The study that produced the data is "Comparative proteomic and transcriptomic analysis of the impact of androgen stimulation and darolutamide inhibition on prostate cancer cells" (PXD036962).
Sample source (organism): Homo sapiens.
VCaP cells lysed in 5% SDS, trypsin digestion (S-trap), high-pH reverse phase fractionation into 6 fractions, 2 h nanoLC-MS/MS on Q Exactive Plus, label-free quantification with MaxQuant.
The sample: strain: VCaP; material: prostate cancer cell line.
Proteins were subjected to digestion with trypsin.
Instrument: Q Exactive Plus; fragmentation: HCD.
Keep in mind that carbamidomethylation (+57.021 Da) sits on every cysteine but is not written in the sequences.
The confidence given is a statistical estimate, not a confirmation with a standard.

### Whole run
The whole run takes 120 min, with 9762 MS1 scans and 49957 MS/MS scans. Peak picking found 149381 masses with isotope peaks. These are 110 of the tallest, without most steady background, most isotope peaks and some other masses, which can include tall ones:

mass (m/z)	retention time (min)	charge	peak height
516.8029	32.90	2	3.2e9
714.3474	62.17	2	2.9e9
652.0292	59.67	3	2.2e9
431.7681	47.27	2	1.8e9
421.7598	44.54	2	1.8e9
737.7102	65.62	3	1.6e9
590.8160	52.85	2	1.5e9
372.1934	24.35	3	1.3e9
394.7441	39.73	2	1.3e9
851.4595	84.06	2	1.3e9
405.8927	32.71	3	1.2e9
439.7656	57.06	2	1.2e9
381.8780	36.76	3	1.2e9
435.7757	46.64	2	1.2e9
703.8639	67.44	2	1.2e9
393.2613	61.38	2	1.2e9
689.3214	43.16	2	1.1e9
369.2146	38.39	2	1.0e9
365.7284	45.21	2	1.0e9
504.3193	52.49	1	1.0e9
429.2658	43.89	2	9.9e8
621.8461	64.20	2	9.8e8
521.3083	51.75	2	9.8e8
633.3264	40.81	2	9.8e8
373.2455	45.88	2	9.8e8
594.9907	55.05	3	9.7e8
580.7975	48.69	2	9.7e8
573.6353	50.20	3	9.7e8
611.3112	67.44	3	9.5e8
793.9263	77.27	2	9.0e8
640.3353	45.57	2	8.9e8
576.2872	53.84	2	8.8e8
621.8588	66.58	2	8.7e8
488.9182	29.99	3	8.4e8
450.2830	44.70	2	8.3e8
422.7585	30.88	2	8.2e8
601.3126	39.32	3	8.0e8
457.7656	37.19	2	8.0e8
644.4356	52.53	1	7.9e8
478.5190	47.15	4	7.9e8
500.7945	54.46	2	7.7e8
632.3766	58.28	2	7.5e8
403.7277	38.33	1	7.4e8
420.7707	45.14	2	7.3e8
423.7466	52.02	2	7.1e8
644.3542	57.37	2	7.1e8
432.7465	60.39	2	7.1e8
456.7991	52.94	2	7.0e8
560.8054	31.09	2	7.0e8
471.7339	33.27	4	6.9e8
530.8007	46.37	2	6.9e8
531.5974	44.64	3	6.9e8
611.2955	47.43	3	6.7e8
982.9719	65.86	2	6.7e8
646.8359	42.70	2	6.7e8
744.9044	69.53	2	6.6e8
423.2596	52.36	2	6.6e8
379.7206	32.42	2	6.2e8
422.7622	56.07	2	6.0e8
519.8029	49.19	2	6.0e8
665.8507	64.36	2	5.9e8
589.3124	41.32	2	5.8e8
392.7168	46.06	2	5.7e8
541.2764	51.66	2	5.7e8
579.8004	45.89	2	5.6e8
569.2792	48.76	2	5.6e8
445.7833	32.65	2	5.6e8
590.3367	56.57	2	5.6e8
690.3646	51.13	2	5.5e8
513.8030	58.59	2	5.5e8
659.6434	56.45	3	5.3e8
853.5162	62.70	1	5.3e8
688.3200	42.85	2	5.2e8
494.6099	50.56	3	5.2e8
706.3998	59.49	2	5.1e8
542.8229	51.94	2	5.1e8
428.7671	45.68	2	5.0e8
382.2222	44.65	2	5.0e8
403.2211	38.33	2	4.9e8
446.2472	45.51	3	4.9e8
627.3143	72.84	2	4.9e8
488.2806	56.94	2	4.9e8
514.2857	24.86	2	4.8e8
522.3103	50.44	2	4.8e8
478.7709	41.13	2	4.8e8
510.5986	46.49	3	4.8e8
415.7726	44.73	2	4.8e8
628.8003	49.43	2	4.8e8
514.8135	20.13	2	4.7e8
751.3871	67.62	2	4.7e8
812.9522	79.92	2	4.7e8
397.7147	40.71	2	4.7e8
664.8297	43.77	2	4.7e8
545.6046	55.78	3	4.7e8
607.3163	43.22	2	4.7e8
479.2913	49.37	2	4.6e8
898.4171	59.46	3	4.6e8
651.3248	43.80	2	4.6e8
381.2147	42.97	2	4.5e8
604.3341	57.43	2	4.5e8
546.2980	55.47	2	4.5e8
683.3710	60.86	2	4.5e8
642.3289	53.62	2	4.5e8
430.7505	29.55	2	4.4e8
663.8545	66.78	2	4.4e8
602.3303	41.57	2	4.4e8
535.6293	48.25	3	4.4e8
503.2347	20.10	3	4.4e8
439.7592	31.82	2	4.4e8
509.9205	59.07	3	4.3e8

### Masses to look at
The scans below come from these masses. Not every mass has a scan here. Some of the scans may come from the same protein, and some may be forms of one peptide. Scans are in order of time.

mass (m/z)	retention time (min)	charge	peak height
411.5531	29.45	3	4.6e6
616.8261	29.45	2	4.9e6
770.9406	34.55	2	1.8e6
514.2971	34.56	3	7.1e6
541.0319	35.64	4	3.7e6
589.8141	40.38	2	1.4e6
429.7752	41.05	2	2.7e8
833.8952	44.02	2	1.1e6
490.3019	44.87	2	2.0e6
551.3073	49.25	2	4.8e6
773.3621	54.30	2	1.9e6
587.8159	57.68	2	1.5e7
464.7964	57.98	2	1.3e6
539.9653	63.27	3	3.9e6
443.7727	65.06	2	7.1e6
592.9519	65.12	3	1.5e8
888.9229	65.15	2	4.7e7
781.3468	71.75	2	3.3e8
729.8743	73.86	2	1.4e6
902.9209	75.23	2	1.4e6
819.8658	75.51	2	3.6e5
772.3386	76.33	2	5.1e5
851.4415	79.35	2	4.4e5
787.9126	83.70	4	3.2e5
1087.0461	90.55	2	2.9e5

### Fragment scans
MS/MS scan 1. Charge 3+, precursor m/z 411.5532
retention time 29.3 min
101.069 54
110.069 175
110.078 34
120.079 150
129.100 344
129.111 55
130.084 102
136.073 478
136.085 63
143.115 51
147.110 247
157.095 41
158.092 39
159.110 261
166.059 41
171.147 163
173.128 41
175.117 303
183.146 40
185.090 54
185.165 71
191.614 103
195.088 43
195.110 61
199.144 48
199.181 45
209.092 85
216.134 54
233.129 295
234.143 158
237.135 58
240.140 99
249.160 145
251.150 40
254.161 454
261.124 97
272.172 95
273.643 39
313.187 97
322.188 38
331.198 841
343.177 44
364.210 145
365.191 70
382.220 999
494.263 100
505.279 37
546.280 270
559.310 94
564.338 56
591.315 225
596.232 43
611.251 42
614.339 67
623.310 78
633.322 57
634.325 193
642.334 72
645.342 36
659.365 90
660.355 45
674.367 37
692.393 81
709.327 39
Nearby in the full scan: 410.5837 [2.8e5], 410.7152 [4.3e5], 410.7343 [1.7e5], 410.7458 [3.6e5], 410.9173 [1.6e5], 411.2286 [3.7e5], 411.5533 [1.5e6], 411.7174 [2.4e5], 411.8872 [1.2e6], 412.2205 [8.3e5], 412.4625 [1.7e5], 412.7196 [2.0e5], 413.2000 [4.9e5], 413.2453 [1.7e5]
Possible sequences:
- RPQPYPYPSK, probability 99%
From: Thioredoxin-related transmembrane protein 1 (TMX1, Q9H3N1)
Ion assignments:
y1-17	130.084
imm. Y	136.073
y1	147.110
y3-18^2	157.095
b3^2	191.614
y2-18	216.134
int PY-28	233.129
y2	234.143
b2-17	237.135
b4^2	240.140
b2	254.161
int PY	261.124
y3-18	313.187
y3	331.198
b3-18	364.210
b3-17	365.191
b3	382.220
y4	494.263
y5	591.315
a5	614.339
b5	642.334

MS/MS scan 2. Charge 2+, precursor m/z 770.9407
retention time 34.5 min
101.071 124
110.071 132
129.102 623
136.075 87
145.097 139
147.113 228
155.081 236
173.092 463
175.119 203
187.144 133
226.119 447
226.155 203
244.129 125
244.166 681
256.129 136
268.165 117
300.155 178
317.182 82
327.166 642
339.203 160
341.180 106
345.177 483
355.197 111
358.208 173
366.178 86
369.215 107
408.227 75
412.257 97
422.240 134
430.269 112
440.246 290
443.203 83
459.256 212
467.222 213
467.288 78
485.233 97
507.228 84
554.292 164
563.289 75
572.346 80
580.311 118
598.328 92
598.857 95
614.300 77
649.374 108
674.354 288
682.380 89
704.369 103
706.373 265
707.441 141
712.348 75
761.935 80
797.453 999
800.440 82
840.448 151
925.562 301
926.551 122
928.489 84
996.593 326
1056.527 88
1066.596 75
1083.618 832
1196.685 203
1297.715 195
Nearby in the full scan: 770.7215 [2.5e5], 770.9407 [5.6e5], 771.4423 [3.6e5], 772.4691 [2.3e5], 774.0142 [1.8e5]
Possible sequences:
- ATATISAKPQITNPK, probability 99%
From: WW domain-binding protein 11 (WBP11, Q9Y2W2)
Ion assignments:
imm. Q	101.071
y1-18	129.102
a2	145.097
y1	147.113
b2-18	155.081
b2	173.092
b3-18	226.119
y2-18	226.155
b3	244.129
y2	244.166
a4	317.182
b4-18	327.166
int PQI	339.203
y3-17	341.180
b4	345.177
y3	358.208
b5-18	440.246
y4	459.256
int PQITN	554.292
y5	572.346
y11^2	598.857
y12^2	649.374
precursor-18^2	761.935
y7	797.453
y9	996.593
y10-17	1066.596
y10	1083.618
b13	1297.715

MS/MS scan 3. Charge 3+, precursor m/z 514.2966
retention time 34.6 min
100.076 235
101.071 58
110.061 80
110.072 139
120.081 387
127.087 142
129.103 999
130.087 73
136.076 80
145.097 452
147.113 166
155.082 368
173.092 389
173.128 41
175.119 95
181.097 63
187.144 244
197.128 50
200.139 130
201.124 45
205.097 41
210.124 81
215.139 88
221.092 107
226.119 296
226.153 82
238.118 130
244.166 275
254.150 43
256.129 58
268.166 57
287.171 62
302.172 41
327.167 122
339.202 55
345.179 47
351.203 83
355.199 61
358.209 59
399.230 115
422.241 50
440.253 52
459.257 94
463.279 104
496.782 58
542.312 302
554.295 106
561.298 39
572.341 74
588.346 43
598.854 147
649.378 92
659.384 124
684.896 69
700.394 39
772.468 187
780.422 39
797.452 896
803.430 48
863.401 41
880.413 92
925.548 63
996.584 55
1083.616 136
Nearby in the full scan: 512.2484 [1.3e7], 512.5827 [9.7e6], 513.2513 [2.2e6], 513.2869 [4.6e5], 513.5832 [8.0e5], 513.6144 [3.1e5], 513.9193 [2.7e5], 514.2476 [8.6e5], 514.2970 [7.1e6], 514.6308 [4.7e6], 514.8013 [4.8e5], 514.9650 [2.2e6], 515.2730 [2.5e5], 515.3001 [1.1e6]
The same neutral mass as scan 2, at another charge and at about the same time. Shared peaks include scan 2's y3, y4, y5, y7, y9, y10, y11^2 and y12^2.
Possible sequences:
- ATATISAKPQITNPK, probability 99%
From: WW domain-binding protein 11 (WBP11, Q9Y2W2)
Ion assignments:
imm. Q	101.071
y1-18	129.103
y1-17	130.087
a2	145.097
y1	147.113
b2-18	155.082
b2	173.092
int IS-28	173.128
int TI-28	187.144
int TI-18	197.128
int AK	200.139
int IS	201.124
int TI	215.139
b3-18	226.119
y2-18	226.153
y2	244.166
int SAK	287.171
int TIS	302.172
b4-18	327.167
int PQI	339.202
b4	345.179
y3	358.209
y7^2	399.230
b5-18	440.253
y4	459.257
y8^2	463.279
y10^2	542.312
int PQITN	554.295
y5	572.341
y11^2	598.854
y12^2	649.378
y13^2	684.896
y6	700.394
y7-17	780.422
y7	797.452
y8	925.548
y9	996.584
y10	1083.616

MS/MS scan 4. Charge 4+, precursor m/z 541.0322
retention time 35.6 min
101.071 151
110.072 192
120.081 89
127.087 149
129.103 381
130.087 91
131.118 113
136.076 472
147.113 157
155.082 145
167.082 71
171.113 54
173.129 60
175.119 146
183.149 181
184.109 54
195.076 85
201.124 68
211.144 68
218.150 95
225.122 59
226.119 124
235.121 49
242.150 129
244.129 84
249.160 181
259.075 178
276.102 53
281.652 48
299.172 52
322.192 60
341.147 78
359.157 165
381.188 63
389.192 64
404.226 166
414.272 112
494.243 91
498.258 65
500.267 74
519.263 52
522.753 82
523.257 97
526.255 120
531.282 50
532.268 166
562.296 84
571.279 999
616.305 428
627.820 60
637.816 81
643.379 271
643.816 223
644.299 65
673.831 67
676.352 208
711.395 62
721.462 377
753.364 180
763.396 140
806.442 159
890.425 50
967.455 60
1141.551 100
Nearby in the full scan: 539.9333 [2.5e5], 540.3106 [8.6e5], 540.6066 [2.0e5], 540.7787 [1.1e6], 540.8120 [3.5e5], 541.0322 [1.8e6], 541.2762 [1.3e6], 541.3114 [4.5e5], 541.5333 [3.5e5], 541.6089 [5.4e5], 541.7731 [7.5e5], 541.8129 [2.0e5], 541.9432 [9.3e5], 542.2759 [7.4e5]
Possible sequences:
- LQGPPSQTPLPGPHHPDQTR via the M+1 peak, probability 99%
From: E3 ubiquitin-protein ligase Hakai (CBLL1, Q75N03)
Ion assignments:
imm. Q	101.071
imm. H	110.072
y1	175.119
b2-17	225.122
b2	242.150
b3	299.172
int PDQ	341.147
y10^3	381.188
int PGPH	389.192
y3	404.226
y8^2	494.243
y9^2	522.753
y9^2+i	523.257
int PGPHH	526.255
b6-18	562.296
y10^2	571.279
y5	616.305
y11^2	627.820
y12^2	676.352
y6	753.364
y7	890.425
y10	1141.551

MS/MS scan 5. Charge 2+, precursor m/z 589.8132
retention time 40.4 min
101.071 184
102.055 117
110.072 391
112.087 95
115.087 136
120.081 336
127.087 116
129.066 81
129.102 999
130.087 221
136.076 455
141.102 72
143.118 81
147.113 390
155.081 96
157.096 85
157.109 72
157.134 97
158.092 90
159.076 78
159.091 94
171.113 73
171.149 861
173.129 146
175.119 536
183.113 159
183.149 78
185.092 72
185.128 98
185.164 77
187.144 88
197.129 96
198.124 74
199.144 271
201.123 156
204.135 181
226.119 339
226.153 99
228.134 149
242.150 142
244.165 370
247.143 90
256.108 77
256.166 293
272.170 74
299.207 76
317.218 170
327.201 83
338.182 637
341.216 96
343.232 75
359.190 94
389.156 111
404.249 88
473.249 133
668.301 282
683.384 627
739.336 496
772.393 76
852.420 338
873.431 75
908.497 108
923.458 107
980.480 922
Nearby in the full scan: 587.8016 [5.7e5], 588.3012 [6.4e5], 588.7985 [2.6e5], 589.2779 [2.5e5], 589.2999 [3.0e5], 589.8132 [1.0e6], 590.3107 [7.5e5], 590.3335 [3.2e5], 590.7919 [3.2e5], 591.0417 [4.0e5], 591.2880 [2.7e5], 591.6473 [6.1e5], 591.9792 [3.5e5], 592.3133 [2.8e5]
Possible sequences:
- VVGALASQDYR, probability 99%
From: Ataxin-1-like (ATXN1L, P0C7T5)
Ion assignments:
imm. Q	101.071
imm. R-17	112.087
imm. Y	136.076
y1-18	157.109
y1-17	158.092
a2	171.149
y1	175.119
b2	199.144
int VGA	228.134
int GAL	242.150
b3	256.166
a4	299.207
b4	327.201
y2	338.182
int VGAL	341.216
y5	668.301
y6	739.336
y7	852.420
y8	923.458
y9	980.480

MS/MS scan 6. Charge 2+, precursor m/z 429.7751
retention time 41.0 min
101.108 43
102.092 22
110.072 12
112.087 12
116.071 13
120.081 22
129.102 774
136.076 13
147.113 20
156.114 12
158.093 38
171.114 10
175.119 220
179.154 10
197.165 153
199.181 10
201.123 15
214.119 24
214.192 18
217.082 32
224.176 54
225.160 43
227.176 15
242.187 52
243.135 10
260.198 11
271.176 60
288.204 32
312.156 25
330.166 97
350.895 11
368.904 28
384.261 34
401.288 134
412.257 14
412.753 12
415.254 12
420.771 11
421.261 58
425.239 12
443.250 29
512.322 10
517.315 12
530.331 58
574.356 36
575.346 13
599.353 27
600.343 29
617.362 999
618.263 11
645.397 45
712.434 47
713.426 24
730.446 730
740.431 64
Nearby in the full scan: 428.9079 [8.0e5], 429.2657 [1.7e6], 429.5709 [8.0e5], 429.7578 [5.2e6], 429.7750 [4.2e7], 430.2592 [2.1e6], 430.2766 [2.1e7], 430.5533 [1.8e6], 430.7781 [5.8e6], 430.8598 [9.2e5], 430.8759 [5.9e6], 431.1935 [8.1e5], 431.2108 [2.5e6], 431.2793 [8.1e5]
Possible sequences:
- KLSELLR, probability 99%
From: Heat shock protein HSP 90-alpha (HSP90AA1, P07900)
Ion assignments:
a1	101.108
imm. R-17	112.087
y1-17	158.093
y1	175.119
int LL-28	199.181
int LS	201.123
a2	214.192
int SE	217.082
b2-18	224.176
b2-17	225.160
int LL	227.176
b2	242.187
int EL	243.135
y2-17	271.176
y2	288.204
int LSE-18	312.156
int LSE	330.166
y3-17	384.261
y3	401.288
precursor-18^2	420.771
precursor-17^2	421.261
int LSEL	443.250
y4-18	512.322
y4	530.331
y5-18	599.353
y5	617.362
y6-18	712.434
y6-17	713.426
y6	730.446

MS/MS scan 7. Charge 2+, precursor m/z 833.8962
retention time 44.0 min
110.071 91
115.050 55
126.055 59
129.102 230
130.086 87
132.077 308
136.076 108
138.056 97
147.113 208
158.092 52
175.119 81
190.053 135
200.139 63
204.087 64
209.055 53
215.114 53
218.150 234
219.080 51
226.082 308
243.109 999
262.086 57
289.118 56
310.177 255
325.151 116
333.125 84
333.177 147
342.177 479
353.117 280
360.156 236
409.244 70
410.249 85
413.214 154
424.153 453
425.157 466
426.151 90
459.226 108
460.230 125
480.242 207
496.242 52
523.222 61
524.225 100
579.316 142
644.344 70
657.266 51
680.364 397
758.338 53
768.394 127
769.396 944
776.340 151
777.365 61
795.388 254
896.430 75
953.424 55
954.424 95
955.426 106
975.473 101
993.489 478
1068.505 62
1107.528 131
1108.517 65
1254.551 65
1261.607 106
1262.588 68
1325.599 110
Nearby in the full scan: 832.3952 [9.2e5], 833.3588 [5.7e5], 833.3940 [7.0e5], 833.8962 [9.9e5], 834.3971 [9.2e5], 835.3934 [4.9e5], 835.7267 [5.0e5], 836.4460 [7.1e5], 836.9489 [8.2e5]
Possible sequences: unidentified

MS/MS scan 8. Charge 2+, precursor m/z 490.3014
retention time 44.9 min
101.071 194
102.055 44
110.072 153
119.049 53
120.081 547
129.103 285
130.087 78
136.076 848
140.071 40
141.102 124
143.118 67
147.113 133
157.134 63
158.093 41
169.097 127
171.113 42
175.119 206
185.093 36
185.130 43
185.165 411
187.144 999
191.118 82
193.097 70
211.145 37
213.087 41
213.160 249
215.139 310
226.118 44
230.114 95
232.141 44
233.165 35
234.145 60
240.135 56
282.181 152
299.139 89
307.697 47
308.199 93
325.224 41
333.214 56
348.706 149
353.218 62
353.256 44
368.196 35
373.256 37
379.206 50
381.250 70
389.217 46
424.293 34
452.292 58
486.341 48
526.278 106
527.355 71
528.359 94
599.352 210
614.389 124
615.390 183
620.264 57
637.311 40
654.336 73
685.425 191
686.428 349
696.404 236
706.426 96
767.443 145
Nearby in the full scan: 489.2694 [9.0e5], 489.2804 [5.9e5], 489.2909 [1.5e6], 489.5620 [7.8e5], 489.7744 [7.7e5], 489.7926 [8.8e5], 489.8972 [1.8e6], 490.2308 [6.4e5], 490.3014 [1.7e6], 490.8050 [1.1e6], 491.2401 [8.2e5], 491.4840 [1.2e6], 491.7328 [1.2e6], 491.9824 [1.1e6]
Possible sequences:
- VIAPPLNAGK, probability 99%
From: Vacuolar protein sorting-associated protein 8 homolog (VPS8, Q8N3P4)
Ion assignments:
y1-18	129.103
y1-17	130.087
y1	147.113
a2	185.165
b2	213.160
y7^2	348.706
a4	353.256
b4	381.250
y4	389.217
y6	599.352
y7	696.404
y8	767.443

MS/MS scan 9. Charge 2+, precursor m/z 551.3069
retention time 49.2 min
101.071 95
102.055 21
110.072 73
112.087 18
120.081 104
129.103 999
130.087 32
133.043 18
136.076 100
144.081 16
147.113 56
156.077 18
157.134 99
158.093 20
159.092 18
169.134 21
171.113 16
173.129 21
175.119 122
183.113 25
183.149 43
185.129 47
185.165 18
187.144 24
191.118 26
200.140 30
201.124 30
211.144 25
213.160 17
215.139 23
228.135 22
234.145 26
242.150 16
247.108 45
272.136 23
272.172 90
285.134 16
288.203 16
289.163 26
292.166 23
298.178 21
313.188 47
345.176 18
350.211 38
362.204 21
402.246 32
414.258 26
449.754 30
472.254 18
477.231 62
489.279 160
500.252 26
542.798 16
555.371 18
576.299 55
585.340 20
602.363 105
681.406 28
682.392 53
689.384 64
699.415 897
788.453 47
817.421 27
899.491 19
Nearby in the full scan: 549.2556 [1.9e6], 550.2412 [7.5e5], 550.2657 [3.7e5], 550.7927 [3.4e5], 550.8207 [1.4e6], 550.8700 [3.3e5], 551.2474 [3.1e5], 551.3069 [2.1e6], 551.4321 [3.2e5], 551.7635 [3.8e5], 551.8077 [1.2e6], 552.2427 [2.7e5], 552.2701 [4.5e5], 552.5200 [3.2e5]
Possible sequences:
- [-17.0265]-QYKPLSLNR, probability 99%
From: Large ribosomal subunit protein uL15m (MRPL15, Q9P015)
Ion assignments:
imm. Q	101.071
imm. R-17	112.087
imm. Y	136.076
y1-17	158.093
int LS-28	173.129
y1	175.119
int LS-18	183.113
int PL-28	183.149
int LN-28	200.140
int LS	201.124
int PL	211.144
int LN	228.135
a2	247.108
y2-17	272.136
y2	289.163
int YK	292.166
int PLS	298.178
y6^2	350.211
y3	402.246
y7^2	414.258
y4-17	472.254
y4	489.279
b4	500.252
precursor-17^2	542.798
y5-17	585.340
y5	602.363
y6-18	681.406
y6-17	682.392
y6	699.415

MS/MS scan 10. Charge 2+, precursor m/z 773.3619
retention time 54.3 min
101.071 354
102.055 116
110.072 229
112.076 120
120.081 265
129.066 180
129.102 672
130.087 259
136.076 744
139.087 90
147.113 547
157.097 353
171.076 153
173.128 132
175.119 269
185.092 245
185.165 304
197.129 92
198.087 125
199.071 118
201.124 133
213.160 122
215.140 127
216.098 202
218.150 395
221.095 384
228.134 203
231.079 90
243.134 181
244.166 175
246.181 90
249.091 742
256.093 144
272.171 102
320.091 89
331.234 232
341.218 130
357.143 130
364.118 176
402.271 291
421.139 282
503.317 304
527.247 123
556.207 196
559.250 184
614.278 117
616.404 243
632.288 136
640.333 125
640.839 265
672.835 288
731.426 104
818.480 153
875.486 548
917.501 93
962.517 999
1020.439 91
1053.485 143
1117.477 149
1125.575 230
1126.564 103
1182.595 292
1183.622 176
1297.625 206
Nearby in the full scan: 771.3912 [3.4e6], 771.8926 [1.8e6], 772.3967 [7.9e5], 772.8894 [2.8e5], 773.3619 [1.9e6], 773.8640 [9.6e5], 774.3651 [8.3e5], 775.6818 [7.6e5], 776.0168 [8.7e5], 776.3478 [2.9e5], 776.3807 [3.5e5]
Possible sequences:
- M[+15.9949]TDGYSGSDLTALAK, probability 99%
From: Spastin (SPAST, Q9UBP0)
Ion assignments:
y1-18	129.102
y1-17	130.087
imm. Y	136.076
y1	147.113
b2-64	185.092
int LT-18	197.129
y2-17	201.124
int LT	215.140
y2	218.150
a2	221.095
b2-18	231.079
b2	249.091
y3	331.234
b4-64	357.143
b3	364.118
y4	402.271
b4	421.139
y5	503.317
y6	616.404
y7	731.426
y9	875.486
y10	962.517
y11	1125.575
y12	1182.595
y13	1297.625

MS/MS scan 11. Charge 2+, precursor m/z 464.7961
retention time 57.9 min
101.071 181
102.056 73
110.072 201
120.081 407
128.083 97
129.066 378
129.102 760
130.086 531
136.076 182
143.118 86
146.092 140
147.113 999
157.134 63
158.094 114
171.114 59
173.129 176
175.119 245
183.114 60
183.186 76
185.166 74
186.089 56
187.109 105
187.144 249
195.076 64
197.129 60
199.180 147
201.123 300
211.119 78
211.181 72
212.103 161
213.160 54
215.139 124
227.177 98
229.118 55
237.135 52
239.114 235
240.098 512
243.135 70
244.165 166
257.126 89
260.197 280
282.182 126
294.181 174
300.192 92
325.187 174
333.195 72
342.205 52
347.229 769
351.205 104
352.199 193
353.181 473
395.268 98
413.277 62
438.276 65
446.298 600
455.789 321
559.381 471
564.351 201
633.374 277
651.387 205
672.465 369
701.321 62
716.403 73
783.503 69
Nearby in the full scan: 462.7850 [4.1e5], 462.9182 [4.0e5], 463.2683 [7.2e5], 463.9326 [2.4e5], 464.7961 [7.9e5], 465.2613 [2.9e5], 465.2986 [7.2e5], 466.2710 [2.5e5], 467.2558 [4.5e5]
Possible sequences:
- QQLLVSLK, probability 99%
From: Anaphase-promoting complex subunit 2 (ANAPC2, Q9UJX6)
Ion assignments:
a1	101.071
y1-18	129.102
y1-17	130.086
y1	147.113
int SL-28	173.129
int SL-18	183.114
int LV-28	185.166
int VS	187.109
int LL-28	199.180
int SL	201.123
int LV	213.160
y4-17^2	215.139
int LL	227.177
b2-18	239.114
b2-17	240.098
b2	257.126
y2	260.197
int LVS-18	282.182
int LVS	300.192
y3	347.229
b3-18	352.199
b3-17	353.181
int LLVS	413.277
y4	446.298
precursor-18^2	455.789
y5	559.381
b5-18	564.351
b6-18	651.387
y6	672.465
y7-17	783.503

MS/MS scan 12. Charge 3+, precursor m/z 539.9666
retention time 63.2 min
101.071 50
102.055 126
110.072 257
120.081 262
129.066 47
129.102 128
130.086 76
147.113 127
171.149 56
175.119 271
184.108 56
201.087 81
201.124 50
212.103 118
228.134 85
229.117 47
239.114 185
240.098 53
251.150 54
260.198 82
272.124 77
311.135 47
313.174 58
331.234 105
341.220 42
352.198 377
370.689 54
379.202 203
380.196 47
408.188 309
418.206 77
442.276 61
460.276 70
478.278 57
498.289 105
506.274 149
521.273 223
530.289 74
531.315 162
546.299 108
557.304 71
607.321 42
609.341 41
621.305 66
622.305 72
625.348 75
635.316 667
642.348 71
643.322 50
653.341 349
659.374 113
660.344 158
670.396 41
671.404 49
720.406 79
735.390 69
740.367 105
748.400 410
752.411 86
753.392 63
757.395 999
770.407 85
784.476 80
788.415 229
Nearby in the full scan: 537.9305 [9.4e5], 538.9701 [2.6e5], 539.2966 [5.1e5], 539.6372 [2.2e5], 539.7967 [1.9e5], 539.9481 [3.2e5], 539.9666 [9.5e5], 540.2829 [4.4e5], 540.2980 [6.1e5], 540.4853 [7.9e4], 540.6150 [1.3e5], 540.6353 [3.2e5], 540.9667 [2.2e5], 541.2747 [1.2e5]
Possible sequences:
- [+27.9949]-ELHINLIPNKQDR, probability 90%
From: Heat shock protein HSP 90-alpha (HSP90AA1, P07900)
Ion assignments:
imm. Q	101.071
imm. E	102.055
imm. H	110.072
y1	175.119
int PN-28	184.108
int PN	212.103
int IN	228.134
int LH	251.150
int INL	341.220
y6-17^2	370.689
y6^2	379.202
a3	380.196
b3	408.188
y3	418.206
int LHIN	478.278
b4	521.273
y4	546.299
a5	607.321
b5	635.316
y5-17	643.322
y5	660.344
a6	720.406
y6-17	740.367
b6	748.400
y6	757.395

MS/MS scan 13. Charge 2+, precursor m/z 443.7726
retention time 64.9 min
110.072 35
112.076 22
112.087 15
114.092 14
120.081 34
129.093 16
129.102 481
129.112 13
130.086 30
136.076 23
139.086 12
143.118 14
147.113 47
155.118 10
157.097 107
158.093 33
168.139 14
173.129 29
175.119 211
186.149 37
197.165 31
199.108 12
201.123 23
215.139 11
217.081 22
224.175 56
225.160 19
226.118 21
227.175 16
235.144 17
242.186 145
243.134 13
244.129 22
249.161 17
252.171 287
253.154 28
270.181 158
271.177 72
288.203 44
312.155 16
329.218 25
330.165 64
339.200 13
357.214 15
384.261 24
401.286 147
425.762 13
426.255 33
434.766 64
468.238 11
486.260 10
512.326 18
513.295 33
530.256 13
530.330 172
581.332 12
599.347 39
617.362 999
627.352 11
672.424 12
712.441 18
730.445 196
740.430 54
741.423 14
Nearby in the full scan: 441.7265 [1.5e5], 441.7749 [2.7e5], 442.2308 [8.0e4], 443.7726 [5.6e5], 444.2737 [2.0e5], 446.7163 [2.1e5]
Compared with scan 6, this peptide measures about 28.00 Da heavier. Recurring here: scan 6's y1, y2, y3, y4, y5 and y6. Shifted by that mass: scan 6's b2 to 270.181.
Possible sequences:
- [+27.9949]-KLSELLR, probability 90%
From: Heat shock protein HSP 90-alpha (HSP90AA1, P07900)
Ion assignments:
imm. R-17	112.087
a1	129.102
imm. R	129.112
b1	157.097
y1-17	158.093
int LS-28	173.129
y1	175.119
int LS	201.123
int EL-28	215.139
int SE	217.081
int LL	227.175
a2	242.186
int EL	243.134
b2-18	252.171
b2-17	253.154
b2	270.181
y2-17	271.177
y2	288.203
int LSE-18	312.155
a3	329.218
int LSE	330.165
b3-18	339.200
b3	357.214
y3-17	384.261
y3	401.286
precursor-18^2	434.766
b4	486.260
y4	530.330
b5-18	581.332
b5	599.347
y5	617.362
y6-18	712.441
y6	730.445

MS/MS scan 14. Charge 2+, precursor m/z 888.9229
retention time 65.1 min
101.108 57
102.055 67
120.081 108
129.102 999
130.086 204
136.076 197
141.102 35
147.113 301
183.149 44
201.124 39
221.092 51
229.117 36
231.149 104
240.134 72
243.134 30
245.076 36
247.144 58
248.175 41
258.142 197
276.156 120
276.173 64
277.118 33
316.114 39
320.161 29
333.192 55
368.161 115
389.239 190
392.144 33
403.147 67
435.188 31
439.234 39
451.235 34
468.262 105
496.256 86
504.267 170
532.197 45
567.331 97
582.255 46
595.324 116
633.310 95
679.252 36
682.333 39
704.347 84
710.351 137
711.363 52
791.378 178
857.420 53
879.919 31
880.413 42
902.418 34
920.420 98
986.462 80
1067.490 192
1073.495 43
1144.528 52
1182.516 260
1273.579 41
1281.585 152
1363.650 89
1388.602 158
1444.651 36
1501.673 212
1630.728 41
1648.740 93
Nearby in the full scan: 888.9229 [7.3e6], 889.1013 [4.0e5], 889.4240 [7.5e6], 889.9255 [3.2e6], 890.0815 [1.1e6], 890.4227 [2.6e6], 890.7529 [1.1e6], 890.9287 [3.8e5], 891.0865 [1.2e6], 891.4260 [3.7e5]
Possible sequences:
- KFGYVDFESAEDLEK, probability 99%
From: Nucleolin (NCL, P19338)
Ion assignments:
a1	101.108
imm. E	102.055
imm. F	120.081
y1-18	129.102
y1-17	130.086
imm. Y	136.076
y1	147.113
int DL-28	201.124
int GY	221.092
int DL	229.117
int LE	243.134
int ED	245.076
a2	248.175
y2-18	258.142
y2	276.156
b2	276.173
int FE	277.118
int AED	316.114
int GYV	320.161
b3	333.192
int FGY	368.161
y3	389.239
int DFE	392.144
int SAED	403.147
int GYVD	435.188
a4	468.262
b4	496.256
y4	504.267
a5	567.331
b5	595.324
y5	633.310
y6	704.347
b6	710.351
y7	791.378
b7	857.420
precursor-18^2	879.919
precursor-17^2	880.413
y8-18	902.418
y8	920.420
b8	986.462
y9	1067.490
b9	1073.495
b10	1144.528
y10	1182.516
b11	1273.579
y11	1281.585
b12	1388.602
y12	1444.651
b13	1501.673
b14	1630.728
y14	1648.740

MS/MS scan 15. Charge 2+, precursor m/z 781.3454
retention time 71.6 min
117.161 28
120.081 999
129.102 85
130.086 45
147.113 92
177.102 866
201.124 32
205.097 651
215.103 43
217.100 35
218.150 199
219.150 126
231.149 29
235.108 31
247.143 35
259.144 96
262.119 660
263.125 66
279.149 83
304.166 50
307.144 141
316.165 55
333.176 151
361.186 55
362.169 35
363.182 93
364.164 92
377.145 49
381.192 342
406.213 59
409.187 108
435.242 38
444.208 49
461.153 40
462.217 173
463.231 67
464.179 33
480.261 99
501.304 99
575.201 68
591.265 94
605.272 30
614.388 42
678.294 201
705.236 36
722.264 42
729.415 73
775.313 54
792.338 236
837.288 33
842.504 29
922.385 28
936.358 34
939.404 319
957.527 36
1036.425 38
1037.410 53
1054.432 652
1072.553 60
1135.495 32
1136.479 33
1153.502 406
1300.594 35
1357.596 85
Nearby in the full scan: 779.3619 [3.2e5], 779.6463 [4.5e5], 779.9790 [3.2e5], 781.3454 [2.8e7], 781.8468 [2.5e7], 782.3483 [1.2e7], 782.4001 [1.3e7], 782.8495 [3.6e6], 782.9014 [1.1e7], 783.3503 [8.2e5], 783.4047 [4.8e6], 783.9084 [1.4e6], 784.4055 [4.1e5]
Possible sequences:
- GFGFVDFNSEEDAK, probability 99%
From: Nucleolin (NCL, P19338)
Ion assignments:
imm. F	120.081
y1-18	129.102
y1-17	130.086
y1	147.113
a2	177.102
y2-17	201.124
b2	205.097
int VD	215.103
y2	218.150
int FV-28	219.150
int FV	247.143
b3	262.119
int GFV	304.166
y3	333.176
int FVD	362.169
int DFN	377.145
a4	381.192
b4	409.187
y4-18	444.208
int SEED	461.153
y4	462.217
int DFNS	464.179
y5	591.265
b6-18	605.272
y6	678.294
y7-17	775.313
y7	792.338
y8-17	922.385
y8	939.404
y9-18	1036.425
y9-17	1037.410
y9	1054.432
y10-18	1135.495
y10-17	1136.479
y10	1153.502
y12	1357.596

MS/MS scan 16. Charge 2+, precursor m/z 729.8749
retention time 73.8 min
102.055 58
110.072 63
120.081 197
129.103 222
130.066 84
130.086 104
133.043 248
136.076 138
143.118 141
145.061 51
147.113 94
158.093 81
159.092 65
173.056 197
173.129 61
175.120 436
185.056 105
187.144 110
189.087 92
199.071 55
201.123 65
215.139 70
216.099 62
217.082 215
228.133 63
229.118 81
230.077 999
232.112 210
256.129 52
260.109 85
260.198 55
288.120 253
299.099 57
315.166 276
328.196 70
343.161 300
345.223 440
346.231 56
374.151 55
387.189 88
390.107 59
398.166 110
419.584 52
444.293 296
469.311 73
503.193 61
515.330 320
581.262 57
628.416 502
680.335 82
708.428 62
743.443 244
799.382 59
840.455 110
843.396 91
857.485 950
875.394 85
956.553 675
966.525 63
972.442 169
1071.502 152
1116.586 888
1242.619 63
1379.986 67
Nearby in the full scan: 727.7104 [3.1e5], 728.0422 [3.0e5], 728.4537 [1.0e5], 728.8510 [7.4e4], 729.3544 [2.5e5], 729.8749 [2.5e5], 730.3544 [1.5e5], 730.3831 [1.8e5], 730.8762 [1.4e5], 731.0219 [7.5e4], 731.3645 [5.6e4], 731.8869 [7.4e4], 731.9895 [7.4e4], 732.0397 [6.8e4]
Possible sequences:
- DGGLCVNDLAVGLR, probability 99%
From: Isoform 2 of Mitochondrial adenyl nucleotide antiporter SLC25A25 (SLC25A25, Q6KCM7-2) (or a close relative)
Ion assignments:
imm. C(cam)	133.043
a2	145.061
y1-17	158.093
b2	173.056
y1	175.120
int DL-28	201.123
int GGL	228.133
int DL	229.118
b3	230.077
int CV-28	232.112
int CV	260.109
a4	315.166
y3-17	328.196
b4	343.161
y3	345.223
int CVN	374.151
y4	444.293
b5	503.193
y5	515.330
y6	628.416
y7	743.443
y8-17	840.455
y8	857.485
y9	956.553
y10	1116.586

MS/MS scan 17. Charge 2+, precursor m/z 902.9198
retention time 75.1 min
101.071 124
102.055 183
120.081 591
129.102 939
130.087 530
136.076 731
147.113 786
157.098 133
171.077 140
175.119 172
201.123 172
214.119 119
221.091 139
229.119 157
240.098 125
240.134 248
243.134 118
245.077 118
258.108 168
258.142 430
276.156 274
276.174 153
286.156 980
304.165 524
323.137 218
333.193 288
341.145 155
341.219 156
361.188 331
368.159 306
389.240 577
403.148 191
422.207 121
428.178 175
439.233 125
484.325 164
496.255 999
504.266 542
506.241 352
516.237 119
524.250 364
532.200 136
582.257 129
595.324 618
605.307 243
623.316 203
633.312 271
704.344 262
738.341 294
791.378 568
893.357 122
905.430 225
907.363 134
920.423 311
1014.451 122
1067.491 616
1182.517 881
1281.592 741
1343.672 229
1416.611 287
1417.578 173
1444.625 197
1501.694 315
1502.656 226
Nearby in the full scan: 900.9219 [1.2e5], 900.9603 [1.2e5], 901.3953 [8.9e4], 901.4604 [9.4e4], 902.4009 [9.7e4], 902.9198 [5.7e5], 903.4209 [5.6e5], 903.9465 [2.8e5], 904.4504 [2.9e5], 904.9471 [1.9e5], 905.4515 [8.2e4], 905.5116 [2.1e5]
Against scan 14, the neutral mass is about 27.99 Da heavier. Recurring here: scan 14's y5, y6, y7, y8, y9, y10, y11 and y12. Shifted by that mass: that scan's b2 to 304.165, b3 to 361.188, b4 to 524.250, b5 to 623.316, b6 to 738.341.
Possible sequences:
- [+27.9949]-KFGYVDFESAEDLEK, probability 90%
From: Nucleolin (NCL, P19338)
Ion assignments:
imm. E	102.055
imm. F	120.081
a1	129.102
y1-17	130.087
imm. Y	136.076
y1	147.113
b1	157.098
int DL-28	201.123
int GY	221.091
int DL	229.119
int LE	243.134
int ED	245.077
y2-18	258.142
y2	276.156
a2	276.174
b2-18	286.156
b2	304.165
a3	333.193
b3	361.188
int FGY	368.159
y3	389.240
int SAED	403.148
a4	496.255
y4	504.266
b4-18	506.241
b4	524.250
a5	595.324
b5-18	605.307
b5	623.316
y5	633.312
y6	704.344
b6	738.341
y7	791.378
y8	920.423
b8	1014.451
y9	1067.491
y10	1182.517
y11	1281.592
b12	1416.611
y12	1444.625
y13	1501.694

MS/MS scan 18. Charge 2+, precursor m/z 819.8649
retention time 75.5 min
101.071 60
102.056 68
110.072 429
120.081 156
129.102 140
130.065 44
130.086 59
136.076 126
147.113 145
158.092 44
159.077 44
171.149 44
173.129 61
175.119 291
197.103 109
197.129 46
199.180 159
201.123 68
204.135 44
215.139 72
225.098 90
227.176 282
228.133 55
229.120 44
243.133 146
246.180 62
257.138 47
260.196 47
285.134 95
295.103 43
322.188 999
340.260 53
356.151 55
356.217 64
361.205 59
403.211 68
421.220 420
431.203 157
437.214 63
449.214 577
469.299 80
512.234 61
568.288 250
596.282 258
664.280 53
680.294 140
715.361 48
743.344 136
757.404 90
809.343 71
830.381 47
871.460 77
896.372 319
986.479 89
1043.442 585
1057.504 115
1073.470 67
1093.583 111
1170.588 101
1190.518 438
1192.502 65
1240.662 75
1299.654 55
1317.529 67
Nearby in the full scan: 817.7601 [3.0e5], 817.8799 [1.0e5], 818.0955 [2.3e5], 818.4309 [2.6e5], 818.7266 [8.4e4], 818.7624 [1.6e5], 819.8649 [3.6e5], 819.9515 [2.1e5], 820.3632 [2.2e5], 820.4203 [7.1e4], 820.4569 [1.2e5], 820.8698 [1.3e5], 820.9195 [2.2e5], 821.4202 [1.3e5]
Possible sequences:
- [-17.0265]-QISHFFSENEDFR, probability 99%
From: E3 ubiquitin-protein ligase TRIM32 (TRIM32, Q13049)
Ion assignments:
imm. Q	101.071
imm. E	102.056
imm. H	110.072
imm. F	120.081
y1-17	158.092
int IS-28	173.129
y1	175.119
int SH-28	197.103
a2	197.129
int IS	201.123
int SH	225.098
int HF-28	257.138
int HF	285.134
y2	322.188
a4	421.220
b4-18	431.203
y3	437.214
b4	449.214
a5	568.288
b5	596.282
y5	680.294
a6	715.361
b6	743.344
y6	809.343
b7	830.381
y7	896.372
y8	1043.442
b9	1073.470
y9	1190.518
b11	1317.529

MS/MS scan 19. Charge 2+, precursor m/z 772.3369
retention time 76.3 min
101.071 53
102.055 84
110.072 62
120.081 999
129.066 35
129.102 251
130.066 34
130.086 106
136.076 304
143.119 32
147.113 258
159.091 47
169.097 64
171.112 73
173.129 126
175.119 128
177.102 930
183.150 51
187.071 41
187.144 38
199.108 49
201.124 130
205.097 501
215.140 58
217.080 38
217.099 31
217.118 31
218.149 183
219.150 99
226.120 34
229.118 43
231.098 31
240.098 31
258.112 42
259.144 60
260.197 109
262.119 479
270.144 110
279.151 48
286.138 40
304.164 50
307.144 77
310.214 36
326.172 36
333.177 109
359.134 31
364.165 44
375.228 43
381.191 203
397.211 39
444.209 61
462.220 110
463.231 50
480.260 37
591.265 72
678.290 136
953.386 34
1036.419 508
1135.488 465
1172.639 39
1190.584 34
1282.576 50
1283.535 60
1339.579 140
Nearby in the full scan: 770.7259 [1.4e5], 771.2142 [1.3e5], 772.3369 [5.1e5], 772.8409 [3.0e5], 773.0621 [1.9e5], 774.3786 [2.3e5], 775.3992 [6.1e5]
Against scan 15, this peptide measures about 18.02 Da lighter. Shared peaks include that scan's b2, b3, y1, y2, y3, y4, y5 and y6. Moved by the same mass: scan 15's y9 to 1036.419, y10 to 1135.488, y12 to 1339.579.
Possible sequences:
- GFGFVD[-18.0106]FNSEEDAK, probability 85%
From: Nucleolin (NCL, P19338)
Ion assignments:
imm. E	102.055
imm. F	120.081
y1-18	129.102
y1-17	130.086
y1	147.113
a2	177.102
int DA	187.071
y2-17	201.124
b2	205.097
int SE	217.080
y2	218.149
b3	262.119
int GFV	304.164
y3	333.177
int D[-18.0106]FN	359.134
y4-18	444.209
y4	462.220
y5	591.265
y6	678.290
y9	1036.419
y10	1135.488
y12	1339.579

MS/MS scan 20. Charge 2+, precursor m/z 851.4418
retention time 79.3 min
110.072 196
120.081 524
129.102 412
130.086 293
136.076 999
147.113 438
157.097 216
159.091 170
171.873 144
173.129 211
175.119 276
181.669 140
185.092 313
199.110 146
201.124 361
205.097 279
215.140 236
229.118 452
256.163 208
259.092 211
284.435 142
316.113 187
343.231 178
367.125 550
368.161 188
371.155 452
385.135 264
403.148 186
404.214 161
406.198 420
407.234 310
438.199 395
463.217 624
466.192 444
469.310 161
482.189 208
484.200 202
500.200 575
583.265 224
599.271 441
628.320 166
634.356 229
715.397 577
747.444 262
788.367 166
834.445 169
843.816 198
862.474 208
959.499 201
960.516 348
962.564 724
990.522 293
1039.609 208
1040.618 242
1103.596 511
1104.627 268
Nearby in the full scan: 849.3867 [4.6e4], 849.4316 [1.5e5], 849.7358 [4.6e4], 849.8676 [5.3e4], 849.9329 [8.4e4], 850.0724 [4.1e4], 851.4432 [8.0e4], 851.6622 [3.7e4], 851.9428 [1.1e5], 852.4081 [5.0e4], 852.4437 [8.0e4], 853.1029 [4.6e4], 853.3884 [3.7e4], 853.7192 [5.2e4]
Possible sequences:
- PSGEEVLQDIQVM[+15.9949]LK, probability 99%
From: DNA replication licensing factor MCM5 (MCM5, P33992)
Ion assignments:
y1-18	129.102
y1-17	130.086
y1	147.113
a2	157.097
b2	185.092
int GEE	316.113
b4	371.155
int SGEE	403.148
y3	407.234
b5-18	482.189
b5	500.200
b6	599.271
y5	634.356
y6	747.444
y7	862.474
y8	990.522
y9-64	1039.609
y9-64+i	1040.618
y9	1103.596

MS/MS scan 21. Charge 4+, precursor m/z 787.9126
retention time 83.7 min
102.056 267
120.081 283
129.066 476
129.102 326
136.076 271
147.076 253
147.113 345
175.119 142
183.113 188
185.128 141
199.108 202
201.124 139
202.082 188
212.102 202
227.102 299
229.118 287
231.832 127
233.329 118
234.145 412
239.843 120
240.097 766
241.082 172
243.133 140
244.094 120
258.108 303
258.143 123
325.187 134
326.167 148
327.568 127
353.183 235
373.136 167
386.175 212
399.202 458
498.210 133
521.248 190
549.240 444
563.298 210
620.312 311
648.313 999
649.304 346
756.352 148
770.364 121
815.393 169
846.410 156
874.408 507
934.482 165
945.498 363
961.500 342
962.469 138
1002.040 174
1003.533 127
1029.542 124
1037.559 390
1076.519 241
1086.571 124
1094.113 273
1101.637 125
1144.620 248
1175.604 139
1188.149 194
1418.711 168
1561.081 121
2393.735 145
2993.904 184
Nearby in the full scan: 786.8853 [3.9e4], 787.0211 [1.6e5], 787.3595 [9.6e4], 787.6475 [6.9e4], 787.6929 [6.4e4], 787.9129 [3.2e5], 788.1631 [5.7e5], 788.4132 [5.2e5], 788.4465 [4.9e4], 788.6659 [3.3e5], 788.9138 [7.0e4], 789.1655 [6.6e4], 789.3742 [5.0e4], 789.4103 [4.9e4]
Possible sequences:
- EQLDSSNSTIAILQTEKDKLELEITDSK, probability 90%
From: General vesicular transport factor p115 (USO1, O60763)
Ion assignments:
a1	102.056
y1-18	129.102
y1	147.113
y2	234.145
b2-18	240.097
b2-17	241.082
b2	258.108
b3-18	353.183
y5	563.298
y8	934.482
y16^2	945.498
y17^2	1002.040
y9-18	1029.542
y18^2	1037.559
y19^2	1094.113
y20^2	1144.620
y21^2	1188.149

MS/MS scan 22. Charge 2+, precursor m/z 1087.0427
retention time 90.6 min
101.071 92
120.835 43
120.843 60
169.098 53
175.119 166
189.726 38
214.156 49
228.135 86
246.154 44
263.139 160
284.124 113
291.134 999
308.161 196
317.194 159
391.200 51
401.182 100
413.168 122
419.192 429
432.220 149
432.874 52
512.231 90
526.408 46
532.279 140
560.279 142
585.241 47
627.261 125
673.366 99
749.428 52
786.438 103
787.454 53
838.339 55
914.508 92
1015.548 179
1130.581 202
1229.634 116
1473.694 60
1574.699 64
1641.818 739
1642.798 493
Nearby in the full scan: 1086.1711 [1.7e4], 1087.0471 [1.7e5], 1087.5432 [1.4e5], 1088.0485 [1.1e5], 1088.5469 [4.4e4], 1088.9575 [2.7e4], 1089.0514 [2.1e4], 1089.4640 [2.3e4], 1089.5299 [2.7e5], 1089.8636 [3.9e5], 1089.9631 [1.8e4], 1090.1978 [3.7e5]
Possible sequences:
- [+27.9949]-YVQLPADEVDTQLLQDAAR, probability 85%
From: U6 snRNA-associated Sm-like protein LSm2 (LSM2, Q9Y333)
Ion assignments:
imm. Q	101.071
int PA	169.098
y1	175.119
int VQ	228.135
y2	246.154
a2	263.139
int PAD	284.124
b2	291.134
y3	317.194
a3	391.200
b3-18	401.182
int PADE	413.168
b3	419.192
y4	432.220
b4	532.279
y5	560.279
int PADEVD	627.261
y6	673.366
y7	786.438
y8	914.508
y9	1015.548
y10	1130.581
y11	1229.634
y13	1473.694
y15	1641.818

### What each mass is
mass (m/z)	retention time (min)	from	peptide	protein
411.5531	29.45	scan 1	RPQPYPYPSK	TMX1
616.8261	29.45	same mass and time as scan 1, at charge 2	RPQPYPYPSK	TMX1
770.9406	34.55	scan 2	ATATISAKPQITNPK	WBP11
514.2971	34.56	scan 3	ATATISAKPQITNPK	WBP11
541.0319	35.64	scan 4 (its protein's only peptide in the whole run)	LQGPPSQTPLPGPHHPDQTR via the M+1 peak	CBLL1 (rests on one peptide)
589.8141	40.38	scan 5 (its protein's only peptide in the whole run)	VVGALASQDYR	ATXN1L (rests on one peptide)
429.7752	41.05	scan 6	KLSELLR	HSP90AA1
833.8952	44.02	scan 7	no label	-
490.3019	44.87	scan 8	VIAPPLNAGK	VPS8
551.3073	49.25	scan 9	[-17.0265]-QYKPLSLNR	MRPL15
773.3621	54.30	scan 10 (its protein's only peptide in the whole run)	M[+15.9949]TDGYSGSDLTALAK	SPAST (rests on one peptide)
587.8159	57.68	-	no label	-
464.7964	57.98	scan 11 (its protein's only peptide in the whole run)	QQLLVSLK	ANAPC2 (rests on one peptide)
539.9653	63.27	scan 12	[+27.9949]-ELHINLIPNKQDR	HSP90AA1
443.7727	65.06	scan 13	[+27.9949]-KLSELLR	HSP90AA1
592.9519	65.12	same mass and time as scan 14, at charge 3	KFGYVDFESAEDLEK	NCL
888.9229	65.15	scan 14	KFGYVDFESAEDLEK	NCL
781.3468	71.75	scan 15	GFGFVDFNSEEDAK	NCL
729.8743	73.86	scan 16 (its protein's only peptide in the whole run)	DGGLCVNDLAVGLR	SLC25A25 (or a close relative) (rests on one peptide)
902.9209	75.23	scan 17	[+27.9949]-KFGYVDFESAEDLEK	NCL
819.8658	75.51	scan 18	[-17.0265]-QISHFFSENEDFR	TRIM32
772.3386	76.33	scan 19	GFGFVD[-18.0106]FNSEEDAK	NCL
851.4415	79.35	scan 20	PSGEEVLQDIQVM[+15.9949]LK	MCM5
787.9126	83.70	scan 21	EQLDSSNSTIAILQTEKDKLELEITDSK	USO1
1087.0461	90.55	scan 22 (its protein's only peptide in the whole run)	[+27.9949]-YVQLPADEVDTQLLQDAAR	LSM2 (rests on one peptide)

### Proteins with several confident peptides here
- Scans 6, 12 and 13: 2 peptides of Heat shock protein HSP 90-alpha (HSP90AA1, P07900). These scans cover residues 75-87 and 458-464 of its 732 residues.
- Scans 14, 15, 17 and 19: 2 peptides of Nucleolin (NCL, P19338). These scans cover residues 348-362 and 611-624 of its 710 residues.